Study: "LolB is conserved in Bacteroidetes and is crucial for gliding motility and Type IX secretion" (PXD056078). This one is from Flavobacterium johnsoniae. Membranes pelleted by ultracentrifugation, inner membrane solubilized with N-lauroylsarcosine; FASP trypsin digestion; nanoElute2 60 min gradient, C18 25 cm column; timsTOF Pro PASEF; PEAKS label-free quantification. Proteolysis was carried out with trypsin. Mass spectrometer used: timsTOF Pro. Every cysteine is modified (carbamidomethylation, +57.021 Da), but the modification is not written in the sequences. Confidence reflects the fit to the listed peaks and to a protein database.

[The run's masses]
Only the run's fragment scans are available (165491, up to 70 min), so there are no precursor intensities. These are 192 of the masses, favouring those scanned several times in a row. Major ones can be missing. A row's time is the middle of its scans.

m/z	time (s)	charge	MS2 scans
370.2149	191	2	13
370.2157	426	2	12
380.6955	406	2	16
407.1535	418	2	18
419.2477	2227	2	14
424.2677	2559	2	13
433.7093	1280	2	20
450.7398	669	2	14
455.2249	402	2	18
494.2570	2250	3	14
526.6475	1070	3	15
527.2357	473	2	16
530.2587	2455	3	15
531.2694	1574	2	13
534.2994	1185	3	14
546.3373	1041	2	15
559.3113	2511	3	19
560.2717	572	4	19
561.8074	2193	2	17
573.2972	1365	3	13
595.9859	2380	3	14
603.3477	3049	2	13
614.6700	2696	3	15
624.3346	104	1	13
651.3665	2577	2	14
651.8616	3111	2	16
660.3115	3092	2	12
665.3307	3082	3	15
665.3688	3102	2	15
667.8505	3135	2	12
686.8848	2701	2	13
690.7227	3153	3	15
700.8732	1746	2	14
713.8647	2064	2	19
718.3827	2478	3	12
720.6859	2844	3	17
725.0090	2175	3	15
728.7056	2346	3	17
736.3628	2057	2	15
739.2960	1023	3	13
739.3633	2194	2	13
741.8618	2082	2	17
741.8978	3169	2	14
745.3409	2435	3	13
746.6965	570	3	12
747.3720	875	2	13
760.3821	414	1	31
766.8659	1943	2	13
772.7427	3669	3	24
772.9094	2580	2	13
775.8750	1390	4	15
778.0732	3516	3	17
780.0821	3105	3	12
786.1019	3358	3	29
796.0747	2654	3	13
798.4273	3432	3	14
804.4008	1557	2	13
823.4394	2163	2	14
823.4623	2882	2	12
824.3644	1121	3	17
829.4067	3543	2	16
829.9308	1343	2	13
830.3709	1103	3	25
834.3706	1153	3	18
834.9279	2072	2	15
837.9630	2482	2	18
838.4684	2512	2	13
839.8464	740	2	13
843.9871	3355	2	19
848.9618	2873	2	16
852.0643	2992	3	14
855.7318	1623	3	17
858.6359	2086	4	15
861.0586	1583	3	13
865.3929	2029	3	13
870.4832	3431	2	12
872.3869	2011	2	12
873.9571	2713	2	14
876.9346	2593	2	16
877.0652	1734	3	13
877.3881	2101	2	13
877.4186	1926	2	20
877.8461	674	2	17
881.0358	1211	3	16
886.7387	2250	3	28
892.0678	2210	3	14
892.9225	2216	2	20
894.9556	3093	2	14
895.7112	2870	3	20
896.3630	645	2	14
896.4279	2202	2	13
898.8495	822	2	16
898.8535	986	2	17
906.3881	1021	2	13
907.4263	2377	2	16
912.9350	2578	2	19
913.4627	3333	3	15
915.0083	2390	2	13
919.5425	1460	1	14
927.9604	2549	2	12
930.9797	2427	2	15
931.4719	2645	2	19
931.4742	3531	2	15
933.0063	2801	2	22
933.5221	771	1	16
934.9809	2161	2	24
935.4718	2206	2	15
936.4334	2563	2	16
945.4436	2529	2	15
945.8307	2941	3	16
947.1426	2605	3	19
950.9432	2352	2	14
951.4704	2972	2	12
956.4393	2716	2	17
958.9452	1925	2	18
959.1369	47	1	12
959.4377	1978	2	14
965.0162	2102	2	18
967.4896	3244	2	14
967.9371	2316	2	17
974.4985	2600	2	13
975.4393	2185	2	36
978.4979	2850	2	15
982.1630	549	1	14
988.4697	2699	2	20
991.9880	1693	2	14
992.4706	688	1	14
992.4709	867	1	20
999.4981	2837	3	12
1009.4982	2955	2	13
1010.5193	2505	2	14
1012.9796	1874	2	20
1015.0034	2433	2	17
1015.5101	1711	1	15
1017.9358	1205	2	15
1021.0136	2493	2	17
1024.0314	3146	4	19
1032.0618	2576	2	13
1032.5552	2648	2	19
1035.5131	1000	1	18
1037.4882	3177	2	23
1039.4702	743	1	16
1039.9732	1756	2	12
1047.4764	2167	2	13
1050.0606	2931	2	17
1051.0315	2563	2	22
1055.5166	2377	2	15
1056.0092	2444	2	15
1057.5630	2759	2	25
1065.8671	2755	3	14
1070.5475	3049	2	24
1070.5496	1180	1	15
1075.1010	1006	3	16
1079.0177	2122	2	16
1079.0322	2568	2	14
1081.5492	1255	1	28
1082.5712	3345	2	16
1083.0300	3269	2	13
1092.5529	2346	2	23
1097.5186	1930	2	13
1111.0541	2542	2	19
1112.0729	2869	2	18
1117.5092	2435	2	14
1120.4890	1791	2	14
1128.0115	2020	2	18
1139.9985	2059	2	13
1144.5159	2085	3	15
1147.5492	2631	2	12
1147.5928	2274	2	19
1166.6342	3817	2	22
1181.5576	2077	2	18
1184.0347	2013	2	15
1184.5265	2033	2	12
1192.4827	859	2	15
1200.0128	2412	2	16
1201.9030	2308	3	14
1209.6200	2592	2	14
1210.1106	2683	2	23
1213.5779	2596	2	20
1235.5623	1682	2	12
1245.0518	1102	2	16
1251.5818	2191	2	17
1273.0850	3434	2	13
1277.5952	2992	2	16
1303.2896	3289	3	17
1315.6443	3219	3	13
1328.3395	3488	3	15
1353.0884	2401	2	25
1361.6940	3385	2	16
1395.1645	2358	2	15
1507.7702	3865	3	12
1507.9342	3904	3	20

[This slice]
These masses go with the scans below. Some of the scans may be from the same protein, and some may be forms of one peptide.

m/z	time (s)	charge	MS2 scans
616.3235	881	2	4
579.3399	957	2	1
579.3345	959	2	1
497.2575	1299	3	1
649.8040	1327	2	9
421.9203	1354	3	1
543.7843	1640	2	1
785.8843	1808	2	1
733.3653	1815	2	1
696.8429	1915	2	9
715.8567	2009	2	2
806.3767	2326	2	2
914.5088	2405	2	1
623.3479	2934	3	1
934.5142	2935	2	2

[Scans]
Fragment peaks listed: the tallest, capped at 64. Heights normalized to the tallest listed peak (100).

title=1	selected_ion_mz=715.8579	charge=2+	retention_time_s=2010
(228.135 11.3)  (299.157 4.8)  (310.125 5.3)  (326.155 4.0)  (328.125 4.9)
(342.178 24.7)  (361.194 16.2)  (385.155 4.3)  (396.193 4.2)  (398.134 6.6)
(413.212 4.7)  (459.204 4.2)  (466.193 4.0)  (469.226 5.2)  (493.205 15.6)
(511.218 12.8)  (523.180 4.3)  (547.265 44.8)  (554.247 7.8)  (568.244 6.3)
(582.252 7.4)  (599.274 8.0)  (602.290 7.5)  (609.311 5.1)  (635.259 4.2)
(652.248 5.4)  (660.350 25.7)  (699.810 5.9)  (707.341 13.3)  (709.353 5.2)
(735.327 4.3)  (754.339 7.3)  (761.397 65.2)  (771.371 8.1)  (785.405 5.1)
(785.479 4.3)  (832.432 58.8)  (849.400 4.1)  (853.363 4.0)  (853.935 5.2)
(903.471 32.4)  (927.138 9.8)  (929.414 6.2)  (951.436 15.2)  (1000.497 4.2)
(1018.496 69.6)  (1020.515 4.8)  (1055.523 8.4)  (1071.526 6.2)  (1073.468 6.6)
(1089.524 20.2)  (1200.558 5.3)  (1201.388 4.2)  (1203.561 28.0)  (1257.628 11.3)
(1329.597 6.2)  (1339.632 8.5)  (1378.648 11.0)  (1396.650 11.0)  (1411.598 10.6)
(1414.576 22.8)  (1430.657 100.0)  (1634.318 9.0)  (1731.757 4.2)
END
Putative IDs:
#1 LNNADAATIADWR - 98%
Annotated peaks:
361.19,y2
547.27,y4
660.35,y5
761.40,y6
832.43,y7
903.47,y8
1018.50,y9
1089.52,y10
1203.56,y11
602.29,y11++
228.14,b2
342.18,b3
413.21,b4
599.27,b6
771.37,b8
459.20,y3-NH3
1000.50,y9-H2O
1071.53,y10-H2O
396.19,b4-NH3
511.22,b5-NH3
582.25,b6-NH3
754.34,b8-NH3
707.34,precursor-NH3++

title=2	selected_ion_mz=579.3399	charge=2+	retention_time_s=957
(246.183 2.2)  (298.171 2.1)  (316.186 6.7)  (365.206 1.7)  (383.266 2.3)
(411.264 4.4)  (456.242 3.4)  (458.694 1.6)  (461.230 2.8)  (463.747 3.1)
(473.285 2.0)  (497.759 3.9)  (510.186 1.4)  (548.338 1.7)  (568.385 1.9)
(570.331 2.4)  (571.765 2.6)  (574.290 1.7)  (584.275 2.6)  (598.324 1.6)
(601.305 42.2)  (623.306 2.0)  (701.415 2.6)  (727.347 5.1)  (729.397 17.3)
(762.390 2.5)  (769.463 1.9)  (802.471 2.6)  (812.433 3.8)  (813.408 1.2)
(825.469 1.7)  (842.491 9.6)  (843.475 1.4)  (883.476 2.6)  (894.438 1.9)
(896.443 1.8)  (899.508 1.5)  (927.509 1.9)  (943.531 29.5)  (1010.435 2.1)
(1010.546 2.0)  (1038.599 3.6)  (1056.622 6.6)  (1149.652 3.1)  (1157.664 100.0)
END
Putative IDs:
#1 TLTIKPNTNR - 99%
Annotated peaks:
601.31,y5
729.40,y6
365.21,y6++
842.49,y7
943.53,y8
1056.62,y9
316.19,b3
584.28,y5-NH3
825.47,y7-NH3
1038.60,y9-H2O
298.17,b3-H2O
411.26,b4-H2O
570.33,precursor-H2O++
1157.66,precursor

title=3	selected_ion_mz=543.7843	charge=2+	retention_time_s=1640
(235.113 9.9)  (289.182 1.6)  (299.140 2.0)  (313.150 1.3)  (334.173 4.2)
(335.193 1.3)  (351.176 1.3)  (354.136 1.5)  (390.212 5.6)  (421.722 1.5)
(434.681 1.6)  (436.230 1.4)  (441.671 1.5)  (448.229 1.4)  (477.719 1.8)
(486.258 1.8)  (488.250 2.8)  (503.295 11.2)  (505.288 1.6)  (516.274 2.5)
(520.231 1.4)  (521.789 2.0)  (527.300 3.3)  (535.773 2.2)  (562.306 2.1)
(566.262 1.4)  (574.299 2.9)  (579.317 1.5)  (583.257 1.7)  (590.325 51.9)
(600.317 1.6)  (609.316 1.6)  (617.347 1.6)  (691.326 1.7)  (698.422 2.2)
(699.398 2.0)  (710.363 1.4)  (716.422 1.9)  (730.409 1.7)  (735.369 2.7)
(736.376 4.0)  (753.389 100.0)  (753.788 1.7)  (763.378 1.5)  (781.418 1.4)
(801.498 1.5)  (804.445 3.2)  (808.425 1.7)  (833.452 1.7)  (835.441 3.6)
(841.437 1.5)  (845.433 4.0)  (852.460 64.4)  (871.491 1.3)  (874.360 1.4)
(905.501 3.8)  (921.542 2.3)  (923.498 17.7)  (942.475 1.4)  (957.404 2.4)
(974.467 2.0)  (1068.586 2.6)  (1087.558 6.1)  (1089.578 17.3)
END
Putative IDs:
#1 YAVYSLTNR - 99%
Annotated peaks:
390.21,y3
503.30,y4
590.33,y5
753.39,y6
852.46,y7
923.50,y8
334.17,b3
735.37,y6-H2O
736.38,y6-NH3
835.44,y7-NH3
905.50,y8-H2O
566.26,b5-H2O

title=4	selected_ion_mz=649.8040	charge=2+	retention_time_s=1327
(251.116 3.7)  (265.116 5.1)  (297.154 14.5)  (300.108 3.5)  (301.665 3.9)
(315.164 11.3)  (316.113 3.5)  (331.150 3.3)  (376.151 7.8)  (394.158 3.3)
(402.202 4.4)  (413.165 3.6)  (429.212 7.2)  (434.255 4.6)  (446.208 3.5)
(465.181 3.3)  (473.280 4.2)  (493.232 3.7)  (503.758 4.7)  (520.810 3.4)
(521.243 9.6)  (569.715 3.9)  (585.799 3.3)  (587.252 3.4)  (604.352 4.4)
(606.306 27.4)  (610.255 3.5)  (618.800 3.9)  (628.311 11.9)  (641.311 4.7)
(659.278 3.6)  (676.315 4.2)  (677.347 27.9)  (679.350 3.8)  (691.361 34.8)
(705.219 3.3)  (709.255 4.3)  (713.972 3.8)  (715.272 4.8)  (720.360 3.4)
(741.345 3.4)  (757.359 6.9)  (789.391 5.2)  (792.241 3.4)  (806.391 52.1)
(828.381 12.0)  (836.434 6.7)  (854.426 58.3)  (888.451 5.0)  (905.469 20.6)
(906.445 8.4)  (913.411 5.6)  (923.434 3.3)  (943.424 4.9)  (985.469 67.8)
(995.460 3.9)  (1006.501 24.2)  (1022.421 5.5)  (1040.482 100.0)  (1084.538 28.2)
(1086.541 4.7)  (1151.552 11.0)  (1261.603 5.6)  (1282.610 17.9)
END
Putative IDs:
#1 EYTVEAGDSLSK - 90%
Annotated peaks:
434.26,y4
606.31,y6
677.35,y7
806.39,y8
905.47,y9
1006.50,y10
503.76,y10++
394.16,b3
493.23,b4
1151.55,y11-H2O
376.15,b3-H2O
265.12,a2

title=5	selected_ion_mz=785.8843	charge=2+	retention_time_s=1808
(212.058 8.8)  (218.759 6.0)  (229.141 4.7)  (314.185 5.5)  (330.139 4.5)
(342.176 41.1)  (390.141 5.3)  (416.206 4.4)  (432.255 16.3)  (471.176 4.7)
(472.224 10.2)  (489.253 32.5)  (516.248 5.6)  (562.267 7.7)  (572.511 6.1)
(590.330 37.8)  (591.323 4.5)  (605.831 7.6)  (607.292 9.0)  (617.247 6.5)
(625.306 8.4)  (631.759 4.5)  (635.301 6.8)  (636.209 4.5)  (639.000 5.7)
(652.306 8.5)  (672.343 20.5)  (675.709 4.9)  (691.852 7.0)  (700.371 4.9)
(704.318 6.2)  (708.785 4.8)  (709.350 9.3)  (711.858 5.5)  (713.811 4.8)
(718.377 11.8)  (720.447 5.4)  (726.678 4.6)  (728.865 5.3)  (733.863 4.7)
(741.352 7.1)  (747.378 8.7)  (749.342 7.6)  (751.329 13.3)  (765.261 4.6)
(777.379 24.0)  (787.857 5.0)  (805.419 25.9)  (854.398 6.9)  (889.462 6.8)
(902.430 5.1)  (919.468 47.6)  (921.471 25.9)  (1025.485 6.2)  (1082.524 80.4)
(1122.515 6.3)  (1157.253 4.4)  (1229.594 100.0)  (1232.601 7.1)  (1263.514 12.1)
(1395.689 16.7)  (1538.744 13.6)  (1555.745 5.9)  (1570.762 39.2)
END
Putative IDs:
#1 NNIFYNSQTGSGLR - 99%
Annotated peaks:
432.26,y4
590.33,y6
718.38,y7
805.42,y8
919.47,y9
1082.52,y10
1229.59,y11
728.87,y13++
342.18,b3
489.25,b4
652.31,b5
700.37,y7-H2O
902.43,y9-NH3
472.22,b4-NH3
314.19,a3
777.38,precursor-NH3++
1570.76,precursor
330.14,NSQ internal

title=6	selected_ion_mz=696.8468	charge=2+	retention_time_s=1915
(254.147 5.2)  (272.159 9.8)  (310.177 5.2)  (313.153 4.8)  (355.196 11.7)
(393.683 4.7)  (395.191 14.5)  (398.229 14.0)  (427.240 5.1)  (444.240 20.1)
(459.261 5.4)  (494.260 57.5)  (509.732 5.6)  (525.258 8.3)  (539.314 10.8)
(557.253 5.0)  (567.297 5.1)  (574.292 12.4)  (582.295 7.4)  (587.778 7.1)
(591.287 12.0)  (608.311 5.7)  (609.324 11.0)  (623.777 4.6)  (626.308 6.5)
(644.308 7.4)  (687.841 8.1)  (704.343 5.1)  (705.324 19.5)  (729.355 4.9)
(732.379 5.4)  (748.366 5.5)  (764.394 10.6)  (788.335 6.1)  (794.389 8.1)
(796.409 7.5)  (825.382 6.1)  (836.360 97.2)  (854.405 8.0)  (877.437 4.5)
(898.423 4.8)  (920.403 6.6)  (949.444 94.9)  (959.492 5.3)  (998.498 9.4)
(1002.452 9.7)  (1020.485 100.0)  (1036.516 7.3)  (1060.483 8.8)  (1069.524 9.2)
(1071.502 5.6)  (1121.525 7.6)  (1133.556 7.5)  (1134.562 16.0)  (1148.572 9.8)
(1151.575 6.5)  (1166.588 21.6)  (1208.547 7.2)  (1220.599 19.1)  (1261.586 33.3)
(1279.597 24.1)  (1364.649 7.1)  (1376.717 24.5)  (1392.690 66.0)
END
Putative IDs: no peptide assigned

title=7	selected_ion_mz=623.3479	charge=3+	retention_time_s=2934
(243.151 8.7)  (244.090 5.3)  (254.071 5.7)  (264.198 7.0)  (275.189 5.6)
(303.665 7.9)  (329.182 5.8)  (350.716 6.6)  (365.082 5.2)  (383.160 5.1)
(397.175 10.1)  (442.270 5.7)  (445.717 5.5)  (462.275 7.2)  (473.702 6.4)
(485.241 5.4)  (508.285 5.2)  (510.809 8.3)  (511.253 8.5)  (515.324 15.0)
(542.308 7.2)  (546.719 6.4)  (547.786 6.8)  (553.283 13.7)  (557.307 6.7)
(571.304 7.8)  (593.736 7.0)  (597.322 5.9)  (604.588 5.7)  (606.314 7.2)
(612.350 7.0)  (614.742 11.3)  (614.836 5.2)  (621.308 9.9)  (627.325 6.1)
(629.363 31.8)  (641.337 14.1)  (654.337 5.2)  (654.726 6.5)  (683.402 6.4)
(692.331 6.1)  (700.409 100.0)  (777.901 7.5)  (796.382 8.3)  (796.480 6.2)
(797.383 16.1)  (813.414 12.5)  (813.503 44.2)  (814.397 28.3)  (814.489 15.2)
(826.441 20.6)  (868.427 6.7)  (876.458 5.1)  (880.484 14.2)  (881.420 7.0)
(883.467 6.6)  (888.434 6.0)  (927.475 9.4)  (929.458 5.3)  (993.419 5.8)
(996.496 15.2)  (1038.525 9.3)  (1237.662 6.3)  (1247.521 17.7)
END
Putative IDs:
#1 ELTNLAGDLQIANLQVR - 90%
Annotated peaks:
515.32,y4
629.36,y5
700.41,y6
813.50,y7
571.30,b5
814.40,b8
927.48,b9
612.35,y5-NH3
796.48,y7-NH3
796.38,b8-H2O
797.38,b8-NH3
1038.53,b10-NH3
244.09,AGD internal
329.18,LTN internal

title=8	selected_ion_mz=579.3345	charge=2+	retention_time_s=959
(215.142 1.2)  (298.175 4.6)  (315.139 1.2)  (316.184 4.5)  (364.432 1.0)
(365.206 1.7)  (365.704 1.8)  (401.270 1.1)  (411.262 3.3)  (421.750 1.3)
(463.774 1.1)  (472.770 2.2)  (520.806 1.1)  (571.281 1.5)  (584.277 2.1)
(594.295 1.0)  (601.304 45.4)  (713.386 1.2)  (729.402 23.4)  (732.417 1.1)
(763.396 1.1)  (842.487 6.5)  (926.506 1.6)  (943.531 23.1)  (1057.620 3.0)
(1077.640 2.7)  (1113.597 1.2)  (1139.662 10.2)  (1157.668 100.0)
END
The same precursor as scan 2 and at about the same time. The peaks in common include that scan's b3, y5, y6, y6++, y7 and y8.
Putative IDs:
#1 TLTIKPNTNR - 90%
Annotated peaks:
601.30,y5
729.40,y6
365.21,y6++
842.49,y7
421.75,y7++
943.53,y8
215.14,b2
316.18,b3
584.28,y5-NH3
926.51,y8-NH3
298.18,b3-H2O
411.26,b4-H2O
1157.67,precursor

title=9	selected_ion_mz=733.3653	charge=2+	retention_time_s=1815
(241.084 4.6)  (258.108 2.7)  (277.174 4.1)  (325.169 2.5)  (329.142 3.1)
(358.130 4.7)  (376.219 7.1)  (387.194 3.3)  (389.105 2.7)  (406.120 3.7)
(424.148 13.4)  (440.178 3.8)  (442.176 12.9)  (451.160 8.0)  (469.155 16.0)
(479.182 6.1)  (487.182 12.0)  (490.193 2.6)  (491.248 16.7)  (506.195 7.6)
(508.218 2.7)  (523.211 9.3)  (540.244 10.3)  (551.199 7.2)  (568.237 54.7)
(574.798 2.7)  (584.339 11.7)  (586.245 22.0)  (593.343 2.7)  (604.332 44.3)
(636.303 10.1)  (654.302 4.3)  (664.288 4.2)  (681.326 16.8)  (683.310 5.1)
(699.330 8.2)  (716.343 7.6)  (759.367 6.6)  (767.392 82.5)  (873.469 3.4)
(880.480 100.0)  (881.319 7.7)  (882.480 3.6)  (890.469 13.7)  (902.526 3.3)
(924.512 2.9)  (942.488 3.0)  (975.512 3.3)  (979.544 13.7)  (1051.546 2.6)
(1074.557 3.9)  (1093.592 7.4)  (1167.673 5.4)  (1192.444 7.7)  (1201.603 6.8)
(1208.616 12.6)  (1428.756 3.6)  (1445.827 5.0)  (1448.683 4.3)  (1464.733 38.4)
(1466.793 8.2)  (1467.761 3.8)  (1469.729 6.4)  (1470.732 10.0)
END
Putative IDs:
#1 EQDNVLYIDGTAK - 99%
Annotated peaks:
376.22,y4
491.25,y5
604.33,y6
767.39,y7
880.48,y8
979.54,y9
1093.59,y10
1208.62,y11
258.11,b2
487.18,b4
586.25,b5
699.33,b6
241.08,b2-NH3
568.24,b5-H2O
681.33,b6-H2O

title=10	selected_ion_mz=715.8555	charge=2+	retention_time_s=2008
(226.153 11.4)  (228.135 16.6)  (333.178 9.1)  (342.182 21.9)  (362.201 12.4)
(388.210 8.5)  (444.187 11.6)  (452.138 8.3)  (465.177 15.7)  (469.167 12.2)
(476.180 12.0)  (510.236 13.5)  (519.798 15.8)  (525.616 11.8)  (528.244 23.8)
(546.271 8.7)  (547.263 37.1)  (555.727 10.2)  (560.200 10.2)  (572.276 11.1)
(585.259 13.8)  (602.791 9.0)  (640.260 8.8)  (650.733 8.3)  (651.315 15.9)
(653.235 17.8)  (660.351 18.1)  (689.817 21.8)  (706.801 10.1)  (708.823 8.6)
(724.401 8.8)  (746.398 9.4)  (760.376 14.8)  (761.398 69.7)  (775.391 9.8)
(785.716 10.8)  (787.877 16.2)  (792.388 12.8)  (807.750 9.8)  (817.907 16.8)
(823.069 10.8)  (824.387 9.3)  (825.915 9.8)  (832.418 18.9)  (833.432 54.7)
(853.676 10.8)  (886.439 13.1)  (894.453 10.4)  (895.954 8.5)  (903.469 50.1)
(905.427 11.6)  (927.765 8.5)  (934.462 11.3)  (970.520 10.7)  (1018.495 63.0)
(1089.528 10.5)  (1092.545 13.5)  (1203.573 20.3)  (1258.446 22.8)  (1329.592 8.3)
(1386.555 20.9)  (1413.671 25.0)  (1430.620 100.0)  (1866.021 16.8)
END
The same precursor as scan 1 and at about the same time. Recurring here: that scan's y4, y5, y6, y7, y8, y9, y10 and y11.
Putative IDs:
#1 LNNADAATIADWR - 99%
Annotated peaks:
547.26,y4
660.35,y5
761.40,y6
832.42,y7
903.47,y8
1018.50,y9
1089.53,y10
1203.57,y11
228.14,b2
342.18,b3
528.24,b5
886.44,y8-NH3
510.24,b5-H2O

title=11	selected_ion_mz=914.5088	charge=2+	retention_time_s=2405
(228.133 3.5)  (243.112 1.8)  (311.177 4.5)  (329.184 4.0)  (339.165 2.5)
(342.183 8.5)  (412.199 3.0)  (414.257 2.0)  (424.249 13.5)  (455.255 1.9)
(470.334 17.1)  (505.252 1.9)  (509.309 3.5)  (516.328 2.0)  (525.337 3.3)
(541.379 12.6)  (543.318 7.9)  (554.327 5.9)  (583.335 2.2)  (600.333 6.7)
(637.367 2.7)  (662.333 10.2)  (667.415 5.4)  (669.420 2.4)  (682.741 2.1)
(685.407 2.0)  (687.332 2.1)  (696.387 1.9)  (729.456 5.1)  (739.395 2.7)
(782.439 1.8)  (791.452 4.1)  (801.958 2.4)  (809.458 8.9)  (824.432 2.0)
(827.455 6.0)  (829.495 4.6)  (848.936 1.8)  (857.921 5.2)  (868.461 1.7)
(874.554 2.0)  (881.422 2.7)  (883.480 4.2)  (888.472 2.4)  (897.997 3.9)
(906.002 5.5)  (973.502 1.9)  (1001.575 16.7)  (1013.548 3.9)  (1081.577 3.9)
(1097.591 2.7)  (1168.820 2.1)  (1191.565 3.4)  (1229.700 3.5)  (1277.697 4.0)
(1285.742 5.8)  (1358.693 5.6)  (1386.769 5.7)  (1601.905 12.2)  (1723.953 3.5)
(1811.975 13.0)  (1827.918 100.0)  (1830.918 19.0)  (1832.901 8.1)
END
Putative IDs:
#1 NITITGNIGNTSTAPILK - 99%
Annotated peaks:
470.33,y4
541.38,y5
729.46,y7
1001.58,y10
1285.74,y13
1386.77,y14
228.13,b2
329.18,b3
543.32,b5
600.33,b6
827.46,b8
1358.69,b14
311.18,b3-H2O
424.25,b4-H2O
809.46,b8-H2O
1081.58,b11-H2O
906.00,precursor-NH3++

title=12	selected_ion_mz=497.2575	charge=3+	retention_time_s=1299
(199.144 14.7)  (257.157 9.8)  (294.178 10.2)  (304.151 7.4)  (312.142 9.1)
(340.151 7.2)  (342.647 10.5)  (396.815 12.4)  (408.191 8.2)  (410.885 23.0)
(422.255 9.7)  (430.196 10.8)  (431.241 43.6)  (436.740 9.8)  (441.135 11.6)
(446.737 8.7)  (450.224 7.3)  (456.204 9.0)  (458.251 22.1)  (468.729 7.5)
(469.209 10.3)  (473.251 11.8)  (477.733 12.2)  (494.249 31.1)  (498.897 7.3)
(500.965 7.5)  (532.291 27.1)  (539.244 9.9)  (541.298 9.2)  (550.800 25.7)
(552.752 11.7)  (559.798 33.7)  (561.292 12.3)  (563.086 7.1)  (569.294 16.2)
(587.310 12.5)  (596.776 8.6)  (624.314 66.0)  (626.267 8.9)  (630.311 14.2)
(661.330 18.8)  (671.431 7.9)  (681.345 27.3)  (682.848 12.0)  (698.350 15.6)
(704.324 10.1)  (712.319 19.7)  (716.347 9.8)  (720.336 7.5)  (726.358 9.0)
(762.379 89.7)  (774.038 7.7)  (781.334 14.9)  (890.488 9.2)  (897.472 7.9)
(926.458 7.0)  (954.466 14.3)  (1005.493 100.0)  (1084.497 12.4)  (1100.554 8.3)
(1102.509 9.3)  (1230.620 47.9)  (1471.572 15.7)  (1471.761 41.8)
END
Putative IDs:
#1 EIEIDKTETHFK - 99%
Annotated peaks:
294.18,y2
431.24,y3
532.29,y4
661.33,y5
762.38,y6
890.49,y7
1005.49,y8
559.80,y9++
624.31,y10++
436.74,y7-H2O++
494.25,y8-H2O++
1100.55,y9-H2O
550.80,y9-H2O++
1230.62,y10-NH3

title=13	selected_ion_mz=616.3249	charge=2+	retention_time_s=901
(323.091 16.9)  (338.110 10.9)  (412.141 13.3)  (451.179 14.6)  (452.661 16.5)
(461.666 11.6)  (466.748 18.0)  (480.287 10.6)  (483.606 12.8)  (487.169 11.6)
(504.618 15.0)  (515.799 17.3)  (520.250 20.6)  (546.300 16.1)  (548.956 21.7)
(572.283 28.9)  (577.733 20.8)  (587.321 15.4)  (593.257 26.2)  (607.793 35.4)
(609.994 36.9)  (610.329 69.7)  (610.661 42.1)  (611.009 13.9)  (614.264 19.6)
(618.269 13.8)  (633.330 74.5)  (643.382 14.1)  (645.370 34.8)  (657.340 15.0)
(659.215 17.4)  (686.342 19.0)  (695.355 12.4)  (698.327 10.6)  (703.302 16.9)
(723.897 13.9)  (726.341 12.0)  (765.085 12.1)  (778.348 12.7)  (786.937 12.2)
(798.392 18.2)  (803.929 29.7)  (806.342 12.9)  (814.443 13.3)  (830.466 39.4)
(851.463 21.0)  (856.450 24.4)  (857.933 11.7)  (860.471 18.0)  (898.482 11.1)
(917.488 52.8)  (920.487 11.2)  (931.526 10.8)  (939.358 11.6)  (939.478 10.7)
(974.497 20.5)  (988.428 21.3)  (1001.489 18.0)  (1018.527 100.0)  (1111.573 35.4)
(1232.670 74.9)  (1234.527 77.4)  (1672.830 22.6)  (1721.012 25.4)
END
Putative IDs:
#1 NVTSGQVNGVTR - 90%
Annotated peaks:
546.30,y5
645.37,y6
917.49,y9
1018.53,y10
686.34,b7
1001.49,y10-NH3

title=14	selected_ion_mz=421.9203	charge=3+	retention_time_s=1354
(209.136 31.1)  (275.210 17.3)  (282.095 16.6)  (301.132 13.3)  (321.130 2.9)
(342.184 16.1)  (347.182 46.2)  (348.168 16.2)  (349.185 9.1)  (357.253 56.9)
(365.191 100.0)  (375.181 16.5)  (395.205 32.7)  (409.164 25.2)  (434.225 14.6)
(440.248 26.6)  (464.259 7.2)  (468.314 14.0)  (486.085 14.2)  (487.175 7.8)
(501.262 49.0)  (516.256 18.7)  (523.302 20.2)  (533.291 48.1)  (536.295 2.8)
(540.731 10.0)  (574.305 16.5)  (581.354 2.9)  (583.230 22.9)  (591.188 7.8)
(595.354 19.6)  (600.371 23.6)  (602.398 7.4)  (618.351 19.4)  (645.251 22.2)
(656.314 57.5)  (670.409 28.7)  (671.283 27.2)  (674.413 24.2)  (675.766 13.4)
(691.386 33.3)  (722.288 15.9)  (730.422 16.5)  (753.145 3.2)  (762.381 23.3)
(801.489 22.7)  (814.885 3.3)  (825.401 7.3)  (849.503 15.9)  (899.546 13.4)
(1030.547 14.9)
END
Putative IDs:
#1 HNIVSLDKPLK - 85%
Annotated peaks:
357.25,y3
600.37,y5
899.55,y8
365.19,b3
464.26,b4
468.31,y4-NH3
347.18,b3-H2O
348.17,b3-NH3
533.29,b5-H2O
762.38,b7-NH3

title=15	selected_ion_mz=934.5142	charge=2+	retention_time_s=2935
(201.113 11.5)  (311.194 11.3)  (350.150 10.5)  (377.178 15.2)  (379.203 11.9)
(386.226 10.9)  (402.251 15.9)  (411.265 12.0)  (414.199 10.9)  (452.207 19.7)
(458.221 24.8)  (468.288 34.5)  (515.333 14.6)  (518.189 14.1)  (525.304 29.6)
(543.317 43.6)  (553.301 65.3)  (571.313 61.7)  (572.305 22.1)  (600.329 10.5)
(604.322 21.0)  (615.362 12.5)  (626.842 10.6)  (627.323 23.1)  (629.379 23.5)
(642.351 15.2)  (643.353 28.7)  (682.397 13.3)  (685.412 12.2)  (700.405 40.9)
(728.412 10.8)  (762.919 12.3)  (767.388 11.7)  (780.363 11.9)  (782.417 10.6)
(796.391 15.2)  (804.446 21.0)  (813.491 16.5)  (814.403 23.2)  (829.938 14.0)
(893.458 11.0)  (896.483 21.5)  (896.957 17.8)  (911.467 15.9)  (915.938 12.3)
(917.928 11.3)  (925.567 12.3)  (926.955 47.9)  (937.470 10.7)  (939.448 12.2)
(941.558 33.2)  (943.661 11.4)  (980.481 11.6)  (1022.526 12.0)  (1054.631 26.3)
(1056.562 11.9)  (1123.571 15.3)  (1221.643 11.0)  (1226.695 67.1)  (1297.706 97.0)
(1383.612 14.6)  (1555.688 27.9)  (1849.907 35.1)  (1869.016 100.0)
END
The same neutral mass as scan 7, in a different charge state and at about the same time. Shared peaks include scan 7's b5, b8, y4, y6 and y7.
Putative IDs:
#1 ELTNLAGDLQIANLQVR - 99%
Annotated peaks:
402.25,y3
515.33,y4
629.38,y5
700.41,y6
813.49,y7
941.56,y8
1054.63,y9
1226.70,y11
1297.71,y12
762.92,y14++
458.22,b4
571.31,b5
642.35,b6
814.40,b8
804.45,y15-H2O++
553.30,b5-H2O
796.39,b8-H2O
1221.64,b12-H2O
543.32,a5
414.20,GDLQ internal

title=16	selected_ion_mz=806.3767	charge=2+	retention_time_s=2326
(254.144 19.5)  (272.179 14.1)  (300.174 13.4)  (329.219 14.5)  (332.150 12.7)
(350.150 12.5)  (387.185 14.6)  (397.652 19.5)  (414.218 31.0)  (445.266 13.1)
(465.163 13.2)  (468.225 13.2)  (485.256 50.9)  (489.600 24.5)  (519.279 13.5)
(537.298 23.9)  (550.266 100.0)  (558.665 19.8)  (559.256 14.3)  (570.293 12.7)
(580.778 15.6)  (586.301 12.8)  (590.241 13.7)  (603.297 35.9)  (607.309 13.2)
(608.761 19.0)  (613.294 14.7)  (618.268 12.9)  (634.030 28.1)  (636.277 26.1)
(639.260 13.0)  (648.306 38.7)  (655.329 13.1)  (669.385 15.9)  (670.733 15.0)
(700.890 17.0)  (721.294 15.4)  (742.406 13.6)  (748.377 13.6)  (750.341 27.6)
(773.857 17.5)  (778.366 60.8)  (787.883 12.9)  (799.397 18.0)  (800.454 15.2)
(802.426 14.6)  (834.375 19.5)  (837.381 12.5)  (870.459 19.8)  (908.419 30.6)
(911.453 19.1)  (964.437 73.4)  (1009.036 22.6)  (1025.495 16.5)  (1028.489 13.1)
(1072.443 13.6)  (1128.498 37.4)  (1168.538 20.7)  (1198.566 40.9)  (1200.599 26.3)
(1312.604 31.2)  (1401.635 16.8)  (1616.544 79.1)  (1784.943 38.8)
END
Putative IDs:
#1 LWNAYGEIDPDYR - 99%
Annotated peaks:
550.27,y4
778.37,y6
964.44,y8
1198.57,y10
1312.60,y11
300.17,b2
414.22,b3
485.26,b4
648.31,b5
834.38,b7
468.23,b4-NH3
272.18,a2

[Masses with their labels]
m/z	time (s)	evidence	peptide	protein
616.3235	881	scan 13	NVTSGQVNGVTR	PA14 domain-containing protein (A5FLT6)
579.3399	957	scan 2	TLTIKPNTNR	PA14 domain-containing protein (A5FLT6)
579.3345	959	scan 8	TLTIKPNTNR	PA14 domain-containing protein (A5FLT6)
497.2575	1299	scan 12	EIEIDKTETHFK	Histidine kinase (A0A1M5VMI7)
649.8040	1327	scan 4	EYTVEAGDSLSK	Peptidoglycan-binding LysM (A5FB92)
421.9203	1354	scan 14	HNIVSLDKPLK	Histidine kinase (A0A1M5VMI7)
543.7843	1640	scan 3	YAVYSLTNR	PA14 domain-containing protein (A5FLT6)
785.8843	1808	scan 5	NNIFYNSQTGSGLR	PA14 domain-containing protein (A5FLT6)
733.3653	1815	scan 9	EQDNVLYIDGTAK	Peptidoglycan-binding LysM (A5FB92)
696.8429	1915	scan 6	unlabelled	-
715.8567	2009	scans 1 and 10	LNNADAATIADWR	PA14 domain-containing protein (A5FLT6)
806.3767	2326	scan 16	LWNAYGEIDPDYR	Peptidoglycan-binding LysM (A5FB92)
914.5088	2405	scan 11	NITITGNIGNTSTAPILK	PA14 domain-containing protein (A5FLT6)
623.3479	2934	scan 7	ELTNLAGDLQIANLQVR	Peptidoglycan-binding LysM (A5FB92)
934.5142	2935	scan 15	ELTNLAGDLQIANLQVR	Peptidoglycan-binding LysM (A5FB92)

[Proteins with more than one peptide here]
- Scans 1, 2, 3, 5, 8, 10, 11 and 13: 6 peptides of PA14 domain-containing protein (Fjoh_0806, A5FLT6). These scans cover residues 80-107, 387-409, 431-443 and 563-574 of its 1351 residues.
- Scans 4, 7, 9, 15 and 16: 4 peptides of Peptidoglycan-binding LysM (Fjoh_4527, A5FB92). These scans cover residues 9-38, 46-58 and 75-86 of its 123 residues.
- Scans 12 and 14: 2 peptides of Histidine kinase (SAMN05444388_11853, A0A1M5VMI7). These scans cover residues 262-272 and 315-326 of its 338 residues.